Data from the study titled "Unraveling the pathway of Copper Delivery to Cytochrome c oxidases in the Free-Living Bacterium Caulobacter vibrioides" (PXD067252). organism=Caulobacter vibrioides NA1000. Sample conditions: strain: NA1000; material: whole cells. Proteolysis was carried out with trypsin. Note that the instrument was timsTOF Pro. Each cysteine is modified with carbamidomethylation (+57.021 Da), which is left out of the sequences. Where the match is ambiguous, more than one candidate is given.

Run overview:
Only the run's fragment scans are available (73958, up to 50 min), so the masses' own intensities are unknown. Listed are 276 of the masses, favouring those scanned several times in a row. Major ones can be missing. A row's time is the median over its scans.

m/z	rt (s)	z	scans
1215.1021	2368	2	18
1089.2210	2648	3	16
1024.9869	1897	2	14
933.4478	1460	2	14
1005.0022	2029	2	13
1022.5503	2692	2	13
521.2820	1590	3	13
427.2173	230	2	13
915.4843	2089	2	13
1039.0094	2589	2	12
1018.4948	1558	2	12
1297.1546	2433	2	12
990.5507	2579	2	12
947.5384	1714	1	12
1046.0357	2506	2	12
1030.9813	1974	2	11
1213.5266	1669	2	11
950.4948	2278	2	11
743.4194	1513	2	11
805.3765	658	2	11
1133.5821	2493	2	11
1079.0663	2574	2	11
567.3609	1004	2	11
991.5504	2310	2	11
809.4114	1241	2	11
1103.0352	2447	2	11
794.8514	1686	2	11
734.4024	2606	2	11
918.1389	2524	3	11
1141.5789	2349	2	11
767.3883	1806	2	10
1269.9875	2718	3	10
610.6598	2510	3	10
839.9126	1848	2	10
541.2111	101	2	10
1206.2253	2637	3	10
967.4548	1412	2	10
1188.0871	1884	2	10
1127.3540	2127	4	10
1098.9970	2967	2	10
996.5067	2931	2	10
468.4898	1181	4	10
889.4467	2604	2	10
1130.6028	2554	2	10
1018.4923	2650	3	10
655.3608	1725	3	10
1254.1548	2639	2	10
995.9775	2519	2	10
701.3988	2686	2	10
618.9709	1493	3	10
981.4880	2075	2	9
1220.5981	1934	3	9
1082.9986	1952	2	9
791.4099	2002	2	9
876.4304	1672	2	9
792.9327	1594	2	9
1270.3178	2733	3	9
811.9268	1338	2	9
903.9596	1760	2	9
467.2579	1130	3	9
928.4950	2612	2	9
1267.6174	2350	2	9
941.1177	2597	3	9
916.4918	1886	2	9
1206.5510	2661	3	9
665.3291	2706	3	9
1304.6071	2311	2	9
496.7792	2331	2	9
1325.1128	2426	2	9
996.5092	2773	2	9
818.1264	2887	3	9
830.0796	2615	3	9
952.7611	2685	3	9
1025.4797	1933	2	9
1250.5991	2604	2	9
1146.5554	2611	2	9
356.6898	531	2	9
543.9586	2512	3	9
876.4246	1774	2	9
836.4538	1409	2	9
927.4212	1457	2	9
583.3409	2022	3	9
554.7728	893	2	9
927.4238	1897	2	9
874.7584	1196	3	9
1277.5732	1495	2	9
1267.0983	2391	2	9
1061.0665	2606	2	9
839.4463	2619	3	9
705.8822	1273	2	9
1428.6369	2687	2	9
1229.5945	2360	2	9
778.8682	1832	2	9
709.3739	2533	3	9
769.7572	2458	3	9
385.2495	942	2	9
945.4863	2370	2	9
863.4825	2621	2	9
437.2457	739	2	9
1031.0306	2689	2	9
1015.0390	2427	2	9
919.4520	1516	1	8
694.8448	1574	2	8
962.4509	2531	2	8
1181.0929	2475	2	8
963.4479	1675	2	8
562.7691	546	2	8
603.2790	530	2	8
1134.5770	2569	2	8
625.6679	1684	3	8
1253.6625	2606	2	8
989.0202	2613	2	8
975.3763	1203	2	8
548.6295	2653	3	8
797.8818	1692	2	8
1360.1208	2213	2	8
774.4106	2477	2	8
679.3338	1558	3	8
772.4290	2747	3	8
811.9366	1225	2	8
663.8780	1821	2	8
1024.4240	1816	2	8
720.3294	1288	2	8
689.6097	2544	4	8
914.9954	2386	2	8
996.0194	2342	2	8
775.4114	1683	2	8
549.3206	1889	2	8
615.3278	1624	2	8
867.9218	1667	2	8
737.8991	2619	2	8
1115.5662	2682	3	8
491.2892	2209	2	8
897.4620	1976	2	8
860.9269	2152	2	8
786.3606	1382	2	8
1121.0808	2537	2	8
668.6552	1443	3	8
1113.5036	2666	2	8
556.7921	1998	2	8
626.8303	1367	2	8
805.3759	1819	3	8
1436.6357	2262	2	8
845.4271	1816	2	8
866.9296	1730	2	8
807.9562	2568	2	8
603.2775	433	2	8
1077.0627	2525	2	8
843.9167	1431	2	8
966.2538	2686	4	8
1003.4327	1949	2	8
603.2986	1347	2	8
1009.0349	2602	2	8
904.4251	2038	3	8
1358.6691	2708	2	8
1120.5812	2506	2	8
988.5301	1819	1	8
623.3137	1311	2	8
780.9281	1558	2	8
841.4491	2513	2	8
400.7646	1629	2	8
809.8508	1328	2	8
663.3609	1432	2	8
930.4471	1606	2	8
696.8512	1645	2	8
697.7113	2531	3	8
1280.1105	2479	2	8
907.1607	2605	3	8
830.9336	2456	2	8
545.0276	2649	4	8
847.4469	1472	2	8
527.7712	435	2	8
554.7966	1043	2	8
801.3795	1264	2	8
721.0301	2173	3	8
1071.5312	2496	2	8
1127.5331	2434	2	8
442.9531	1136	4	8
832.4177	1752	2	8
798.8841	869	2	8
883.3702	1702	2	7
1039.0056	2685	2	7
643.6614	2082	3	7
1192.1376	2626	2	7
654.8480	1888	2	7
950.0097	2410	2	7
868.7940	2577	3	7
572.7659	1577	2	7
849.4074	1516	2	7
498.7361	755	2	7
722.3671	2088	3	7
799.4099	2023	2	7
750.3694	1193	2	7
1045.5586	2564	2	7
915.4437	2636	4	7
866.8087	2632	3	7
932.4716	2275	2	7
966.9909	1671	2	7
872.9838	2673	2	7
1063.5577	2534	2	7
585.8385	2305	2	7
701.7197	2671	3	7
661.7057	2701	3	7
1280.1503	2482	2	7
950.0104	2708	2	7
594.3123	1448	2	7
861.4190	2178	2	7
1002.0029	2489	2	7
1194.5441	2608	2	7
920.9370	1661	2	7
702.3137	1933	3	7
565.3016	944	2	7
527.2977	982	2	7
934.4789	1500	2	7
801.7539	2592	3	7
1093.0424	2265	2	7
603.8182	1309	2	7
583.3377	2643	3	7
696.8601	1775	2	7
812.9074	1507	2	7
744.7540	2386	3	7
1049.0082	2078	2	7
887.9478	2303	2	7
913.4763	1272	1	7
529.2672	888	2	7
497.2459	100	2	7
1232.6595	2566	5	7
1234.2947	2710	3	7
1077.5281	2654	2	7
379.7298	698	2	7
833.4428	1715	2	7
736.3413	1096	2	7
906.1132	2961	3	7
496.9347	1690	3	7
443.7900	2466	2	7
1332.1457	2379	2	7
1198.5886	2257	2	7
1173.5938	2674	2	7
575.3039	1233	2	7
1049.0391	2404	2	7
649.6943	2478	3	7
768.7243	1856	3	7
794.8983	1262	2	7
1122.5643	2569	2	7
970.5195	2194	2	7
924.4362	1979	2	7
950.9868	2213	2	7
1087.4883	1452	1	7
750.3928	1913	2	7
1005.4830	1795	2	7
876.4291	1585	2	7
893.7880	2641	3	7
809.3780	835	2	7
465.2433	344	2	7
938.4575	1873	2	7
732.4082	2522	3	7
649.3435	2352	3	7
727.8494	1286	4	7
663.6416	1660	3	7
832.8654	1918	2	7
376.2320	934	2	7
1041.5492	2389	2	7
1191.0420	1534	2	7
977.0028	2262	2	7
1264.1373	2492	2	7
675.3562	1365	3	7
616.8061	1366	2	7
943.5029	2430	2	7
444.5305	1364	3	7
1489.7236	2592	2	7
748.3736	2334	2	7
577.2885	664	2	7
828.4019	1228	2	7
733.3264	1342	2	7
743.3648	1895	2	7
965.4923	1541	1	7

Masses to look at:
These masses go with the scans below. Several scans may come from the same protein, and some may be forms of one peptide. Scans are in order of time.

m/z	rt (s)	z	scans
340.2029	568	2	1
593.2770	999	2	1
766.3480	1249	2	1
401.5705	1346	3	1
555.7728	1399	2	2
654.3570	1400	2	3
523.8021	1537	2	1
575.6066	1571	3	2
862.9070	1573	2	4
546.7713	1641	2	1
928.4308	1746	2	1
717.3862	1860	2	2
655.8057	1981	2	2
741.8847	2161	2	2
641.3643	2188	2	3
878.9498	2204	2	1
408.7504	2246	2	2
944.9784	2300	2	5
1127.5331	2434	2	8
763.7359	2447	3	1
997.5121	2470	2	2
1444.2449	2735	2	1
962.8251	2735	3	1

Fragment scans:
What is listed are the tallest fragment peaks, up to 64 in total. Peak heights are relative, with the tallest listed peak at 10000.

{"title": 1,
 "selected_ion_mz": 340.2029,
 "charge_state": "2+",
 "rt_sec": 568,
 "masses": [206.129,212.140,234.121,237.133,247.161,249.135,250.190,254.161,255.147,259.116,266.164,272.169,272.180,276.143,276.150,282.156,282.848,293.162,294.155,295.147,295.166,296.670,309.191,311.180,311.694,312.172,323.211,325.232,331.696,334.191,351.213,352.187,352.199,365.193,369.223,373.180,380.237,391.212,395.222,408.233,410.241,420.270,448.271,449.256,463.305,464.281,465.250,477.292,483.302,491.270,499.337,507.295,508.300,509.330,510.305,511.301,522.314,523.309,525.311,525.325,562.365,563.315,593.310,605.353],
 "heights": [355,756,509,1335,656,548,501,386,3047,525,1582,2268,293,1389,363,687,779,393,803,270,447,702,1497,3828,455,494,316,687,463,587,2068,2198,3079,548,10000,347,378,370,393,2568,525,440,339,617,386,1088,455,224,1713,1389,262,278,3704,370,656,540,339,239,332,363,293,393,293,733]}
Best candidate: not identified

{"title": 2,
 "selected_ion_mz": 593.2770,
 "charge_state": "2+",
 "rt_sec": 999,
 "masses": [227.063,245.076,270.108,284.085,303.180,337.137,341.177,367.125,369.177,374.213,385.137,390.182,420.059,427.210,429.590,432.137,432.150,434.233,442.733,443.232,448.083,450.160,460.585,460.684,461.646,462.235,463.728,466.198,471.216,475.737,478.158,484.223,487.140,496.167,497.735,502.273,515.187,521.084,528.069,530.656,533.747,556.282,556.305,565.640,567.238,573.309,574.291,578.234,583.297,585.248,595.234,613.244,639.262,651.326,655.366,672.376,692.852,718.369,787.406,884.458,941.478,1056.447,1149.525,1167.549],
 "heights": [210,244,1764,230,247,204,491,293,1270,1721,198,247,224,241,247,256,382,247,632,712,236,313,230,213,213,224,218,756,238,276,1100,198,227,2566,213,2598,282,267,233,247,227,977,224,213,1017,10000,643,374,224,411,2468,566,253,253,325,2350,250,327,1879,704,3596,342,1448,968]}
Best candidate: EDGPDVAQAQR 99%
Protein: UDP-glucose:undecaprenyl-phosphate glucose-1-phosphate transferase (pssY, Q9ABR0)
Peak labels:
mz,ion
227.063,b2-H2O
245.076,b2
270.108,int. DGP
284.085,b3-H2O
303.180,y2
369.177,int. GPDV
374.213,y3
385.137,int. DGPD
442.733,y8^2
443.232,y8^2 13C
462.235,y9-H2O^2
496.167,b5-H2O
502.273,y4
556.282,y5-NH3
573.309,y5
585.248,a6
595.234,b6-H2O
613.244,b6
672.376,y6
787.406,y7
884.458,y8
941.478,y9

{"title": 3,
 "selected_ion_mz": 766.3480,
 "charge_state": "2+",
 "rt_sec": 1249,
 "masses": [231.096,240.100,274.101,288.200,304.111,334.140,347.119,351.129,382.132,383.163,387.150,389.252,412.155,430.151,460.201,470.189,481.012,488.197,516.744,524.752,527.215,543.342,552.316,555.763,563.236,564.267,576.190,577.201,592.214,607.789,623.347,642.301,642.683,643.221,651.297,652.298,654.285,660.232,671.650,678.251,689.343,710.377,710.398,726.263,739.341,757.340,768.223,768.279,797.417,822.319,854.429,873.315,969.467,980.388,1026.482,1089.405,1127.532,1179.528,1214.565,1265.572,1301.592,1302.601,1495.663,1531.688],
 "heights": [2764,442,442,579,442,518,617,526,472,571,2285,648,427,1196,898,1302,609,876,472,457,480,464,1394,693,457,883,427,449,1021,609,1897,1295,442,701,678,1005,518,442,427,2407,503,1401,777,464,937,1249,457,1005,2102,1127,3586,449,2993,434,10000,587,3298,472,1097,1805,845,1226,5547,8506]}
Best candidate: TESSTGDGSSAYTIR 99%
Protein: TonB-dependent receptor (CCNA_03096, A0A0H3CC95)
Peak labels:
mz,ion
231.096,b2
274.101,int. TGD
288.200,y2
304.111,int. ESS
347.119,int. DGSS
387.150,b4-H2O
389.252,y3
488.197,b5-H2O
552.316,y4
555.763,y11-NH3^2
563.236,b6
564.267,y11^2
607.789,y12^2
623.347,y5
642.301,y13-H2O^2
651.297,y13^2
678.251,b7
710.377,y6
757.340,precursor-H2O^2
797.417,y7
822.319,b9
854.429,y8
969.467,y9
980.388,b11
1026.482,y10
1127.532,y11
1214.565,y12
1301.592,y13
1302.601,y13 13C
1531.688,precursor

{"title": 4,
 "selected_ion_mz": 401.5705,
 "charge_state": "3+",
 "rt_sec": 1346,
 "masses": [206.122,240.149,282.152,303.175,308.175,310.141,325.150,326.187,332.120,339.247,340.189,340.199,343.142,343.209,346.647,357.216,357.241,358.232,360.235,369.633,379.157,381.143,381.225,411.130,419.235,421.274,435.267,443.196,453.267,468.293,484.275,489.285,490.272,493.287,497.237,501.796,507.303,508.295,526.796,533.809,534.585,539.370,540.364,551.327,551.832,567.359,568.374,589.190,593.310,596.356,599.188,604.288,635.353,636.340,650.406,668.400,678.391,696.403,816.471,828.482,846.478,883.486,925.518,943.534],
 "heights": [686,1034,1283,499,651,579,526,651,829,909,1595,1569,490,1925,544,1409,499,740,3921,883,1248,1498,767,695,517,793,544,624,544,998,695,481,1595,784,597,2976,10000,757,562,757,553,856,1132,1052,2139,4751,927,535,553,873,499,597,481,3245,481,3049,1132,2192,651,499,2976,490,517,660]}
Best candidate: TVRPLEFGKR 99%
Protein: TonB-dependent receptor (CCNA_01830, A0A0H3CAE7)
Peak labels:
mz,ion
340.189,b6-NH3^2
340.199,b3-NH3
343.209,y3-NH3
360.235,y3
490.272,y4-NH3
493.287,y8-NH3^2
501.796,y8^2
507.303,y4
551.327,y9^2
567.359,b5
636.340,y5
678.391,b6-H2O
696.403,b6
846.478,y7

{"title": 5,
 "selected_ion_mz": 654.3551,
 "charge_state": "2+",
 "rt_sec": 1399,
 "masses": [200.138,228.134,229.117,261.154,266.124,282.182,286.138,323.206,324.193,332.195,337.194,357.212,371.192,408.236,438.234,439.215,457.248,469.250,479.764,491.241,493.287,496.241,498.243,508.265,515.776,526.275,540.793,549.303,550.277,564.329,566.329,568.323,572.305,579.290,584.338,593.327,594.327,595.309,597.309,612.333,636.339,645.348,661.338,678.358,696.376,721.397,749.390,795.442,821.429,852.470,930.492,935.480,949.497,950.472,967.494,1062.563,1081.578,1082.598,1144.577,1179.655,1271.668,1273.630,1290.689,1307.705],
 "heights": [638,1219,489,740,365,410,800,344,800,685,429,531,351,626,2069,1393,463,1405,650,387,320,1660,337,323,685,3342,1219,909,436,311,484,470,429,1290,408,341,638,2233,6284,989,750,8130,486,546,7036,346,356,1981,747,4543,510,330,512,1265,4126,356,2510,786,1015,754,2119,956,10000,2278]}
Best candidate: QVLDGVVAGHANK 99%
Protein: Two-component response regulator FixJ (fixJ, A0A0H3C6K9)
Peak labels:
mz,ion
200.138,a2
228.134,b2
229.117,int. LD
261.154,y2
266.124,int. AGH
286.138,int. LDG
323.206,b3-H2O
324.193,b3-NH3
332.195,y3
371.192,int. DGVV
438.234,b4-H2O
439.215,b4-NH3
469.250,y4
479.764,b10-H2O^2
496.241,b5-NH3
515.776,b11-NH3^2
526.275,y5
540.793,y11^2
572.305,b12-H2O^2
584.338,a6
594.327,b6-H2O
595.309,b6-NH3
597.309,y6
612.333,b6
645.348,precursor-H2O^2
696.376,y7
795.442,y8
852.470,y9
950.472,y10-NH3
967.494,y10
1062.563,y11-H2O
1144.577,b12-NH3
1179.655,y12
1307.705,precursor

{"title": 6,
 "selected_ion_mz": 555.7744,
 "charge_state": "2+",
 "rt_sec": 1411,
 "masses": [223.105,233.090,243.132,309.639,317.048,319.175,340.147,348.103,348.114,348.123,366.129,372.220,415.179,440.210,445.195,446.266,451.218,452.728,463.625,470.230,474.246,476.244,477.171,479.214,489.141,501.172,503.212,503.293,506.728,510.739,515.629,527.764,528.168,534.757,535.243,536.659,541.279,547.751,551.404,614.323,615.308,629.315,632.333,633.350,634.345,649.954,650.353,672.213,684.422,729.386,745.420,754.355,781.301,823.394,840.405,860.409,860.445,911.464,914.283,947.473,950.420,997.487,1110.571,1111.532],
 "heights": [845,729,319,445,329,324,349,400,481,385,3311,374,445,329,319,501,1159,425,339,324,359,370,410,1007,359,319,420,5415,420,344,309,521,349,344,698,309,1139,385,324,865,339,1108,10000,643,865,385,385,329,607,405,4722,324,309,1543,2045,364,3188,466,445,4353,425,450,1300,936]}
Best candidate: YSDIEGGTLR 99%
Protein: TonB-dependent receptor (CCNA_03096, A0A0H3CC95)
Peak labels:
mz,ion
223.105,a2
233.090,b2-H2O
243.132,int. IE
348.123,b3-H2O
366.129,b3
372.220,y3-NH3
415.179,int. DIEG
445.195,int. SDIE
446.266,y4
451.218,a4
474.246,y9^2
479.214,b4
503.293,y5
614.323,y6-H2O
615.308,y6-NH3
632.333,y6
745.420,y7
860.445,y8
947.473,y9

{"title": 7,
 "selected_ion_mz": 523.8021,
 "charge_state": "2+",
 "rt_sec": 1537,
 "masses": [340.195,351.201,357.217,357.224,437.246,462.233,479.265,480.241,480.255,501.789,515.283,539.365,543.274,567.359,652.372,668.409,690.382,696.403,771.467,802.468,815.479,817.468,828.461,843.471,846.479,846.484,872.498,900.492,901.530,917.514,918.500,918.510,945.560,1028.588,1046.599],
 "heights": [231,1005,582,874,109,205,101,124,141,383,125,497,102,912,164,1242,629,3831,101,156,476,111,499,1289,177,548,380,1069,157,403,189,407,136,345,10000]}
Compared with scan 4, this peptide measures about 156.10 Da lighter. The peaks in common include that scan's b5 and b6. Shifted by that mass: scan 4's y4 to 351.201 (y3 here), y5 to 480.241 (y4 here), y7 to 690.382 (y6 here).
Best candidate: TVRPLEFGK 99%
Protein: TonB-dependent receptor (CCNA_01830, A0A0H3CAE7)
Peak labels:
mz,ion
340.195,b3-NH3
351.201,y3
357.224,b3
437.246,b4-NH3
462.233,y4-H2O
480.241,y4
539.365,a5
567.359,b5
668.409,a6
690.382,y6
696.403,b6
815.479,a7
843.471,b7
846.484,y7
872.498,a8
900.492,b8
945.560,y8
1046.599,precursor

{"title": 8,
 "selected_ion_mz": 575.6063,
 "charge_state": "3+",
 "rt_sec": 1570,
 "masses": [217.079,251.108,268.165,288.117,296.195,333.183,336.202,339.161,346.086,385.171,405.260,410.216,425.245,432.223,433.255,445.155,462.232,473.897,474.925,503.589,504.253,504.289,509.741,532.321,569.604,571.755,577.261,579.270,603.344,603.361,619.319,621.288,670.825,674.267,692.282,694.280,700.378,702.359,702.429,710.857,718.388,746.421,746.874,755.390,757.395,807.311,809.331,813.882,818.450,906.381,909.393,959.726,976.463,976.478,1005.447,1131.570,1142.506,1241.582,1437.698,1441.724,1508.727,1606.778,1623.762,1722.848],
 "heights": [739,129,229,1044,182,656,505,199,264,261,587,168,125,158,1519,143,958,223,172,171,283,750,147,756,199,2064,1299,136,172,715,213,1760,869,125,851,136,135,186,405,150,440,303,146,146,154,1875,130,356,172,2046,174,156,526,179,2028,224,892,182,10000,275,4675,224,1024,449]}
Best candidate: TDAPVVHVVDDDESAR 99%
Protein: Two-component response regulator FixJ (fixJ, A0A0H3C6K9)
Peak labels:
mz,ion
217.079,b2
268.165,int. APV
288.117,b3
296.195,int. PVV
333.183,y3
336.202,int. VVH
346.086,int. DDD
385.171,b4
410.216,b8^2
433.255,int. PVVH
445.155,int. VDDD
462.232,y4
532.321,int. PVVHV
569.604,precursor-H2O^3
571.755,y10^2
577.261,y5
621.288,y11^2
670.825,y12^2
674.267,y6-H2O
692.282,y6
702.359,b7-H2O
807.311,y7
906.381,y8
1005.447,y9
1142.506,y10
1241.582,y11
1437.698,y13
1508.727,y14
1623.762,y15

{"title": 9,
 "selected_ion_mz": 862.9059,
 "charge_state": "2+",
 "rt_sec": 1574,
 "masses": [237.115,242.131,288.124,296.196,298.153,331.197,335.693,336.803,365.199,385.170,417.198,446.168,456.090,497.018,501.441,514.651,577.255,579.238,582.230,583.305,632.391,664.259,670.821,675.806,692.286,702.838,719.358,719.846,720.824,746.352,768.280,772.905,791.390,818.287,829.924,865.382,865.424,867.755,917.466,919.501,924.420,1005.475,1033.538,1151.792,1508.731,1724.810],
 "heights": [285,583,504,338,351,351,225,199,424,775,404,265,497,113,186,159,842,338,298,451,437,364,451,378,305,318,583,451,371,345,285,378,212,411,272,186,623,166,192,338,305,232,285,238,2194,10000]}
Same neutral mass as scan 8, in a different charge state and at about the same time. Shared peaks include that scan's b3, b4, y5, y6, y12^2 and y14.
Best candidate: TDAPVVHVVDDDESAR 90%
Protein: Two-component response regulator FixJ (fixJ, A0A0H3C6K9)
Peak labels:
mz,ion
288.124,b3
296.196,int. PVV
385.170,b4
577.255,y5
583.305,b6
670.821,y12^2
692.286,y6
719.358,y13^2
746.352,y14-NH3^2
1033.538,b10
1508.731,y14
1724.810,precursor

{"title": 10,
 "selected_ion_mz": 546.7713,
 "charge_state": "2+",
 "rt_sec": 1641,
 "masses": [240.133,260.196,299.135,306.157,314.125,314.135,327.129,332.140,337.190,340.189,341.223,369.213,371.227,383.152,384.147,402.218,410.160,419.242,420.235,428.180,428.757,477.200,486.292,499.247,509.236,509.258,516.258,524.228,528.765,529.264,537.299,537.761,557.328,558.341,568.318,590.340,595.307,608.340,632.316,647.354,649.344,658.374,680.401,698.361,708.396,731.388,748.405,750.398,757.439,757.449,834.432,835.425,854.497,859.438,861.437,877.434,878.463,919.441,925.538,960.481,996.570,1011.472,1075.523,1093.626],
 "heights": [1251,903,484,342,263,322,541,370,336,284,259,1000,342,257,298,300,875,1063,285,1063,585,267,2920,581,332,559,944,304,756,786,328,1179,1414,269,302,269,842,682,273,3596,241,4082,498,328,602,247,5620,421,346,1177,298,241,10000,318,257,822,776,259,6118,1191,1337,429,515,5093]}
Best candidate: GGTETVELMR 99%
Protein: UDP-glucose:undecaprenyl-phosphate glucose-1-phosphate transferase (pssY, Q9ABR0)
Peak labels:
mz,ion
306.157,y2
327.129,b4-H2O
402.218,y3-NH3
419.242,y3
428.180,b5-H2O
509.258,y9-H2O^2
537.761,precursor-H2O^2
647.354,y5
731.388,y6-NH3
748.405,y6
859.438,y7-H2O
877.434,y7
960.481,y8-H2O

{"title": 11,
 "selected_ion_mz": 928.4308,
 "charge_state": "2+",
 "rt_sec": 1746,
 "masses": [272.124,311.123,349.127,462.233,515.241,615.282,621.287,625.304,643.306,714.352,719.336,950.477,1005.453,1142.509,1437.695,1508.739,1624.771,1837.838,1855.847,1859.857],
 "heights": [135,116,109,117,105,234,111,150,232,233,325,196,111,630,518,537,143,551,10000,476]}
Relative to scan 8, the neutral mass is about 131.05 Da heavier. The peaks in common include scan 8's y4, y9, y10, y11^2, y13 and y14.
Best candidate: MTDAPVVHVVDDDESAR 90%
Protein: Two-component response regulator FixJ (fixJ, A0A0H3C6K9)
Peak labels:
mz,ion
462.233,y4
615.282,b6
621.287,y11^2
714.352,b7
950.477,b9
1005.453,y9
1142.509,y10
1437.695,y13
1508.739,y14
1855.847,precursor

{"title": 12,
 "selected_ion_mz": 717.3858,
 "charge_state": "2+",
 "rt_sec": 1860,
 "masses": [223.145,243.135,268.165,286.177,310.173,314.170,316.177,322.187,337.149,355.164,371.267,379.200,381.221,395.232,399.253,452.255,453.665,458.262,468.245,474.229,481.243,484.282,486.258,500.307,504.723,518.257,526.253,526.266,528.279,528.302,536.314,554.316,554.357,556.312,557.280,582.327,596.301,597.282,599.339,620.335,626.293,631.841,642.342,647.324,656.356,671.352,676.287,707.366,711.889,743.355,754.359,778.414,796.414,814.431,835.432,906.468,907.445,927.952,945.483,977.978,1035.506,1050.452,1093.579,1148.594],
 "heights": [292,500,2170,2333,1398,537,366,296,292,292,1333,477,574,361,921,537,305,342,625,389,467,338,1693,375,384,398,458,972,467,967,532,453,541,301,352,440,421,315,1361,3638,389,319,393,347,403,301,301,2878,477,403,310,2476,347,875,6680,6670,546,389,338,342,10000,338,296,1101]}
Best candidate: ATLIEAGASPAAAYK 99%
Protein: Glutamate 5-kinase (proB, B8GYI6)
Peak labels:
mz,ion
243.135,int. IE
268.165,b3-H2O
286.177,b3
310.173,y2
314.170,int. IEA
371.267,a4
381.221,y3
399.253,b4
452.255,y4
500.307,a5
518.257,y11^2
528.302,b5
599.339,b6
620.335,y6
656.356,b7
707.366,y7
778.414,y8
796.414,b9-H2O
814.431,b9
835.432,y9
906.468,y10
1035.506,y11
1148.594,y12

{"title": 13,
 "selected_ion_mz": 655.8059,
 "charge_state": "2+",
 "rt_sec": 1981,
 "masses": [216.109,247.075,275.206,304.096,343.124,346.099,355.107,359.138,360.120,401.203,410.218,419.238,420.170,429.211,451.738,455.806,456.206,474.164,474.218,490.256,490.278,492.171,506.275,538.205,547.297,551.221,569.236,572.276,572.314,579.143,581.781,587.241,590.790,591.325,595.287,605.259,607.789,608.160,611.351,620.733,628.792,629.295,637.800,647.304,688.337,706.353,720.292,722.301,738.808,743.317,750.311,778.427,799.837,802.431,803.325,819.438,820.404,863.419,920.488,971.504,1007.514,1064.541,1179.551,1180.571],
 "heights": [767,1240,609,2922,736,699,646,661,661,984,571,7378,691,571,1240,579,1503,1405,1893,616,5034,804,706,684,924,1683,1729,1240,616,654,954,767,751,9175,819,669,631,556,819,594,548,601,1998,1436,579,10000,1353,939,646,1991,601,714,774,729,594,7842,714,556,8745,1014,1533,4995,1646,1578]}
Best candidate: MDGSTLDTAPFR 99%
Protein: Feruloyl-CoA synthetase (CCNA_00395, A0A0H3C4G9)
Peak labels:
mz,ion
247.075,b2
304.096,b3
401.203,int. LDTA
410.218,y7^2
419.238,y3
451.738,y8-H2O^2
474.164,b5-H2O
490.278,y4
492.171,b5
581.781,y11-NH3^2
587.241,b6-H2O
591.325,y5
605.259,b6
647.304,precursor-NH3^2
688.337,y6-H2O
706.353,y6
720.292,b7
803.325,b8-H2O
819.438,y7
920.488,y8
1007.514,y9
1064.541,y10
1179.551,y11

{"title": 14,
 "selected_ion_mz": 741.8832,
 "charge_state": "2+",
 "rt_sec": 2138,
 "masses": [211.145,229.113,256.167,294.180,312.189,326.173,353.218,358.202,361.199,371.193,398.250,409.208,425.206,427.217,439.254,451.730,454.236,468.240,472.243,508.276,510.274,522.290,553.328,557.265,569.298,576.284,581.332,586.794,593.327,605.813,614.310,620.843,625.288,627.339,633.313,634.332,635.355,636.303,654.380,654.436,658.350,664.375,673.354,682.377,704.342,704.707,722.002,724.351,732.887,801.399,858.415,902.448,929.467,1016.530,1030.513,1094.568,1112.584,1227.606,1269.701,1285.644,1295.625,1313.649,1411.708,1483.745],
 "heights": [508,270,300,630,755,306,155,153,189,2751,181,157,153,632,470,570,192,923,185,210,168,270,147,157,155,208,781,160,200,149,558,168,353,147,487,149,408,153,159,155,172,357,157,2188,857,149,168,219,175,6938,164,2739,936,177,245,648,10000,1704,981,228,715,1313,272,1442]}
Best candidate: AALDPITPAGGGTWR 90%
Protein: Homoserine O-acetyltransferase (metXA, B8GZZ0)
Peak labels:
mz,ion
211.145,int. PI
256.167,b3
294.180,int. PIT-H2O
312.189,int. PIT
326.173,int. LDP
361.199,y2
371.193,b4
427.217,int. DPIT
439.254,int. LDPI
451.730,y9^2
468.240,b5
508.276,y10^2
576.284,y5
581.332,b6
614.310,y12^2
633.313,y6
654.380,a7
664.375,b7-H2O
682.377,b7
704.342,y7
732.887,precursor-H2O^2
801.399,y8
902.448,y9
1094.568,y11-H2O
1112.584,y11
1227.606,y12
1411.708,y14

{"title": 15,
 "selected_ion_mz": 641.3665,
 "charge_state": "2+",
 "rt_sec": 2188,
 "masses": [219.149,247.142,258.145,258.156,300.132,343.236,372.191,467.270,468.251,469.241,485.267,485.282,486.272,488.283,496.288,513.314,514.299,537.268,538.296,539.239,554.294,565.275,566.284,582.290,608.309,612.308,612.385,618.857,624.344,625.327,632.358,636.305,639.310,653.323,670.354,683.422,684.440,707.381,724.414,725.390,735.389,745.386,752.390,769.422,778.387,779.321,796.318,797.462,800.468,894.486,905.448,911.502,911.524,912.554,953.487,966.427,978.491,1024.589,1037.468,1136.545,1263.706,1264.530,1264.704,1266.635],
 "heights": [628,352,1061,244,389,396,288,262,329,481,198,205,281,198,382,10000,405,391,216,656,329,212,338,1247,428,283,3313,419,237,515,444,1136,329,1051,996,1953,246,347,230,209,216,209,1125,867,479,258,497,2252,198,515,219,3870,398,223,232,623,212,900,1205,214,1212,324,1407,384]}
Best candidate: SGLLNNAVPQLR 99%
Protein: TonB-dependent receptor (CCNA_01830, A0A0H3CAE7)
Peak labels:
mz,ion
258.145,b3
300.132,int. NNA
467.270,b5-H2O
468.251,b5-NH3
485.267,b5
496.288,y4-NH3
513.314,y4
582.290,b6-NH3
612.385,y5
632.358,precursor-H2O^2
653.323,b7-NH3
670.354,b7
683.422,y6
752.390,b8-NH3
769.422,b8
797.462,y7
894.486,y8-NH3
911.502,y8
1024.589,y9

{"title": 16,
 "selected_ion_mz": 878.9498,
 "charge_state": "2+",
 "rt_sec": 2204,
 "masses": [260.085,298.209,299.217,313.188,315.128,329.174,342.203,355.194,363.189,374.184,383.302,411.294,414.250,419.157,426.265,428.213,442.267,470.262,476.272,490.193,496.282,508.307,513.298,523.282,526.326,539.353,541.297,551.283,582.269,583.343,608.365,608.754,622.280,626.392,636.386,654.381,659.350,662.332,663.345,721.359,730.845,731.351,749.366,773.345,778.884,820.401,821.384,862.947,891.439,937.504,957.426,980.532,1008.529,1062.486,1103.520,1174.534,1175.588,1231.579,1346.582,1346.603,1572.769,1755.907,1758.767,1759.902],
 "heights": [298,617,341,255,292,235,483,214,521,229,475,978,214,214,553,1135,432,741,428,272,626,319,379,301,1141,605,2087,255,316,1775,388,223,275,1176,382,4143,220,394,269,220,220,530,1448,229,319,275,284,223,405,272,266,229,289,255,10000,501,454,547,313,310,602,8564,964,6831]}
Best candidate: ALILDGAPDAASGELTDK 99%
Protein: Feruloyl-CoA synthetase (CCNA_00395, A0A0H3C4G9)
Peak labels:
mz,ion
298.209,b3
342.203,int. ILD
363.189,y3
383.302,a4
411.294,b4
476.272,y4
508.307,b5-H2O
526.326,b5
583.343,b6
654.381,b7
662.332,y6
731.351,y7-H2O
749.366,y7
820.401,y8
891.439,y9
937.504,b10
980.532,a11
1008.529,b11
1103.520,y11
1231.579,y13
1346.603,y14
1572.769,y16

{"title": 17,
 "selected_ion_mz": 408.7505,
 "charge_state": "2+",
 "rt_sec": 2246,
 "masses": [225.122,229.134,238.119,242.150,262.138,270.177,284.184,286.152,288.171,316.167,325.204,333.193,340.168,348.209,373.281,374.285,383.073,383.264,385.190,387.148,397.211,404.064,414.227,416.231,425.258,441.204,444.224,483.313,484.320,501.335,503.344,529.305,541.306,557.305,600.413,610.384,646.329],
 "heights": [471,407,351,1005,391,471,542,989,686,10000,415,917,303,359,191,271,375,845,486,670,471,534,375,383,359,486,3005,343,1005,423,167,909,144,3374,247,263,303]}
Best candidate: APFQILK 40%
Protein: UDP-glucose:undecaprenyl-phosphate glucose-1-phosphate transferase (pssY, Q9ABR0), if the peptide is right
Peak labels:
mz,ion
242.150,int. QI
288.171,a3
316.167,b3
373.281,y3
416.231,a4
444.224,b4
484.320,y4-NH3
501.335,y4
557.305,b5

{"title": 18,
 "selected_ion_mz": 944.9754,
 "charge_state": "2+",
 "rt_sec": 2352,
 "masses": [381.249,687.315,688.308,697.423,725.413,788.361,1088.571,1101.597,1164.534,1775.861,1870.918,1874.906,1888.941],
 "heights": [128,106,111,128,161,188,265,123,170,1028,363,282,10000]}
Best candidate: IPGLSGTVYNVTGYYER 90%
Protein: TonB-dependent receptor (CCNA_01830, A0A0H3CAE7)
Peak labels:
mz,ion
381.249,b4
687.315,y5
697.423,a8
725.413,b8
788.361,y6
1101.597,b11
1164.534,y9
1775.861,y16
1888.941,precursor

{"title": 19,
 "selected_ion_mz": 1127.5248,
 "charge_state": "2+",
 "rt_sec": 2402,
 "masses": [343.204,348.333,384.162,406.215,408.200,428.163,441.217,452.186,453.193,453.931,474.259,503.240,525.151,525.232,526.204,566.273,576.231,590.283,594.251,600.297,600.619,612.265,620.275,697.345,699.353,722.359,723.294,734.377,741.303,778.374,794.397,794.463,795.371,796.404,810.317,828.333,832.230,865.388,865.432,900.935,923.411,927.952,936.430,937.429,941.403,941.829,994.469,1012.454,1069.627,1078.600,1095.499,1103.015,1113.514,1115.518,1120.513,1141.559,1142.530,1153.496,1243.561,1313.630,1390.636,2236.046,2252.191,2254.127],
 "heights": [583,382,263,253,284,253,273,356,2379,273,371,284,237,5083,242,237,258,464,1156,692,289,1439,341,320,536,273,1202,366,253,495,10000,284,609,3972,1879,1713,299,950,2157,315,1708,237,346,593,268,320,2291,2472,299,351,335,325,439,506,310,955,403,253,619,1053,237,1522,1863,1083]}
Best candidate: (-17.03)-QAAEAASESLATFEAPPPCPAR 99%
Protein: ABC transporter, ATP-binding protein cydD (cydD, A0A0H3C5L2)
Peak labels:
mz,ion
343.204,y3
503.240,y4
525.232,b6
594.251,b7-H2O
600.297,y5
612.265,b7
697.345,y6
723.294,b8-H2O
741.303,b8
794.397,y7
810.317,b9-H2O
828.333,b9
865.432,y8
900.935,y17^2
923.411,b10-H2O
927.952,y18-NH3^2
941.403,b10
994.469,y9
1012.454,b11
1095.499,b12-H2O
1113.514,b12
1141.559,y10
1243.561,b13-NH3
1313.630,y12

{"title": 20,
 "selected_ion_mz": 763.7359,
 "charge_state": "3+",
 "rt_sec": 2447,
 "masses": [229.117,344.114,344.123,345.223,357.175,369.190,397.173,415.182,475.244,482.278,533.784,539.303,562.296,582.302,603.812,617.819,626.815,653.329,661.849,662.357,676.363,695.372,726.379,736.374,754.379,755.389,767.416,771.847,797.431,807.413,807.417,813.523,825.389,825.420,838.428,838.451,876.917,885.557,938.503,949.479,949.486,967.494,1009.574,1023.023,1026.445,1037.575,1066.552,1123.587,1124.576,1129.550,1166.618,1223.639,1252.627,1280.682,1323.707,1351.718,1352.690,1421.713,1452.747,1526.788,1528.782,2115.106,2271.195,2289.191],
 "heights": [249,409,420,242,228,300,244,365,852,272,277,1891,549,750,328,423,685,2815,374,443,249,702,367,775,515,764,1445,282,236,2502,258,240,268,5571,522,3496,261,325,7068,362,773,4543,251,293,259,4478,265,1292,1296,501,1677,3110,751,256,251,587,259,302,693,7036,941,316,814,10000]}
Best candidate: RPAGEAATALVEGVEALDGHVAR 99%
Protein: ABC transporter, ATP-binding protein cydD (cydD, A0A0H3C5L2)
Peak labels:
mz,ion
229.117,int. VE
345.223,y3
357.175,int. GVEA
415.182,int. EGVE
475.244,y9-H2O^2
482.278,y4
533.784,y10^2
539.303,y5
562.296,y11^2
582.302,b6
603.812,b13-NH3^2
617.819,y12-H2O^2
626.815,y12^2
653.329,b7
661.849,b14^2
662.357,b14^2 13C
726.379,b15^2
736.374,b8-H2O
754.379,b8
767.416,y7
797.431,a9
807.413,b9-H2O
825.420,b9
838.451,y8
938.503,b10
949.486,y9-H2O
967.494,y9
1009.574,a11
1037.575,b11
1066.552,y10
1123.587,y11
1166.618,b12
1223.639,b13
1252.627,y12
2115.106,b22
2289.191,precursor

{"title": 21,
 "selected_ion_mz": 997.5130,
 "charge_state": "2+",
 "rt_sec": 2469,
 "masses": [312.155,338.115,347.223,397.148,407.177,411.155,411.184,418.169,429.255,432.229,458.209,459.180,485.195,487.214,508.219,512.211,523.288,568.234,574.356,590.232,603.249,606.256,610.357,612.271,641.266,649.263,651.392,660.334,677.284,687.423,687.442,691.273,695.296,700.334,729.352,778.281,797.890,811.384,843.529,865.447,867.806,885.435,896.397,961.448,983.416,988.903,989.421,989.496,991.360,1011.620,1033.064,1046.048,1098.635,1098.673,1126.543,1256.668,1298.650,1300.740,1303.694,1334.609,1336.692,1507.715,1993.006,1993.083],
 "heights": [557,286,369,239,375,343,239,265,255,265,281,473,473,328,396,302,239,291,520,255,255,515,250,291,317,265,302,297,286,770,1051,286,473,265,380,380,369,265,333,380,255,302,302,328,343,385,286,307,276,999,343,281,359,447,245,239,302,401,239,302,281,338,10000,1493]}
Best candidate: GGSSSTFASNSPAGVINLISK 90%
Protein: TonB-dependent receptor (CCNA_03096, A0A0H3CC95)
Peak labels:
mz,ion
347.223,y3
459.180,b6-H2O
574.356,y5
606.256,b7-H2O
677.284,b8-H2O
687.442,y6
695.296,b8
843.529,y8
983.416,b11
1011.620,y10
1098.635,y11

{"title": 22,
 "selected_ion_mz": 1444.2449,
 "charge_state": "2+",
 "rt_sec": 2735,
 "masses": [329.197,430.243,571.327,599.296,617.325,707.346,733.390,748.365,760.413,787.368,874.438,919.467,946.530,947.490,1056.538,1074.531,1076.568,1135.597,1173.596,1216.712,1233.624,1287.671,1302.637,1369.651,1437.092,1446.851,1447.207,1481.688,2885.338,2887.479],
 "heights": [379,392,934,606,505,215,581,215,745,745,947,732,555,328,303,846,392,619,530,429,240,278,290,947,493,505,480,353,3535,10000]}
Best candidate: ATTETLMGLGVVPVVNENDTVVTEEIR with an M+1 precursor 60%
Protein: Glutamate 5-kinase (proB, B8GYI6), if the peptide is right
Peak labels:
mz,ion
599.296,b6-H2O
617.325,b6
748.365,b7
787.368,b8-H2O
946.530,y8
947.490,y17-H2O^2
1056.538,b11-H2O
1074.531,b11
1135.597,y21^2
1173.596,b12

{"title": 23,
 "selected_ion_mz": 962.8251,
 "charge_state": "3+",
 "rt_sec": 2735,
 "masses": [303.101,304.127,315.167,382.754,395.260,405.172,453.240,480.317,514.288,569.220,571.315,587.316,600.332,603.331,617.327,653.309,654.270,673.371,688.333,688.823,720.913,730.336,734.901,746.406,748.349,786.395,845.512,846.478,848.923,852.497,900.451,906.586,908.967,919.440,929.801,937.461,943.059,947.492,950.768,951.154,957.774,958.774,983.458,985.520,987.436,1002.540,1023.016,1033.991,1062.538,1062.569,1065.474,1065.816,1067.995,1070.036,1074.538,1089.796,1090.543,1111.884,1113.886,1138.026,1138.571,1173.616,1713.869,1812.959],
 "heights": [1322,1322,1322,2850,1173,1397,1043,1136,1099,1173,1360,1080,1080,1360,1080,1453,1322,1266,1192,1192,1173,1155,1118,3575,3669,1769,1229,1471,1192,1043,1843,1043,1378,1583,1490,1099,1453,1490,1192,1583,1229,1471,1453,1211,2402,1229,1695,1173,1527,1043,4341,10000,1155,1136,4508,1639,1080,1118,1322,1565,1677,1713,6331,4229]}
Best candidate: ATTETLMGLGVVPVVNENDTVVTEEIR 60%
Protein: Glutamate 5-kinase (proB, B8GYI6), if the peptide is right
Peak labels:
mz,ion
315.167,y5-H2O^2
730.336,b7-H2O
746.406,y6
748.349,b7
848.923,y15-NH3^2
900.451,b9-H2O
947.492,y17-H2O^2
1074.538,b11
1173.616,b12
1713.869,y15
1812.959,y16

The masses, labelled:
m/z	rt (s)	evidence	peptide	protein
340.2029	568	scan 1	unknown	-
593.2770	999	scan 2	EDGPDVAQAQR	pssY
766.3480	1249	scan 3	TESSTGDGSSAYTIR	TonB-dependent receptor (A0A0H3CC95)
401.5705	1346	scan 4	TVRPLEFGKR	TonB-dependent receptor (A0A0H3CAE7)
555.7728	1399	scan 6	YSDIEGGTLR	TonB-dependent receptor (A0A0H3CC95)
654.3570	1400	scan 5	QVLDGVVAGHANK	fixJ
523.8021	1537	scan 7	TVRPLEFGK	TonB-dependent receptor (A0A0H3CAE7)
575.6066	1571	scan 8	TDAPVVHVVDDDESAR	fixJ
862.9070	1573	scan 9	TDAPVVHVVDDDESAR	fixJ
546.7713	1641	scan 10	GGTETVELMR	pssY
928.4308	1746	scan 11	MTDAPVVHVVDDDESAR	fixJ
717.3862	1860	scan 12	ATLIEAGASPAAAYK	proB
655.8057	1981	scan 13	MDGSTLDTAPFR	Feruloyl-CoA synthetase (A0A0H3C4G9)
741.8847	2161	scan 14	AALDPITPAGGGTWR	metXA
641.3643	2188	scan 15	SGLLNNAVPQLR	TonB-dependent receptor (A0A0H3CAE7)
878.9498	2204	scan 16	ALILDGAPDAASGELTDK	Feruloyl-CoA synthetase (A0A0H3C4G9)
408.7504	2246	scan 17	APFQILK (only a guess)	pssY, if the peptide is right
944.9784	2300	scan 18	IPGLSGTVYNVTGYYER	TonB-dependent receptor (A0A0H3CAE7)
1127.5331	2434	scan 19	(-17.03)-QAAEAASESLATFEAPPPCPAR	cydD
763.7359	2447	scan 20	RPAGEAATALVEGVEALDGHVAR	cydD
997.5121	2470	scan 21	GGSSSTFASNSPAGVINLISK	TonB-dependent receptor (A0A0H3CC95)
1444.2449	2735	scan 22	ATTETLMGLGVVPVVNENDTVVTEEIR with an M+1 precursor (uncertain)	proB, if the peptide is right
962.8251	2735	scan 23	ATTETLMGLGVVPVVNENDTVVTEEIR (uncertain)	proB, if the peptide is right

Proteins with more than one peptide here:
- Scans 2 and 10: 2 peptides of UDP-glucose:undecaprenyl-phosphate glucose-1-phosphate transferase (pssY, Q9ABR0). These scans cover residues 137-147 and 222-231 of its 267 residues. Scan 17 may belong here too.
- Scans 3, 6 and 21: 3 peptides of TonB-dependent receptor (CCNA_03096, A0A0H3CC95). These scans cover residues 94-108, 158-178 and 347-356 of its 831 residues.
- Scans 4, 7, 15 and 18: 4 peptides of TonB-dependent receptor (CCNA_01830, A0A0H3CAE7). These scans cover residues 179-188, 347-358 and 832-848 of its 953 residues.
- Scans 5, 8, 9 and 11: 3 peptides of Two-component response regulator FixJ (fixJ, A0A0H3C6K9). These scans cover residues 1-17 and 148-160 of its 202 residues.
- Scans 13 and 16: 2 peptides of Feruloyl-CoA synthetase (CCNA_00395, A0A0H3C4G9). These scans cover residues 1-12 and 548-565 of its 596 residues.
- Scans 19 and 20: 2 peptides of ABC transporter, ATP-binding protein cydD (cydD, A0A0H3C5L2). These scans cover residues 116-138 and 313-334 of its 546 residues.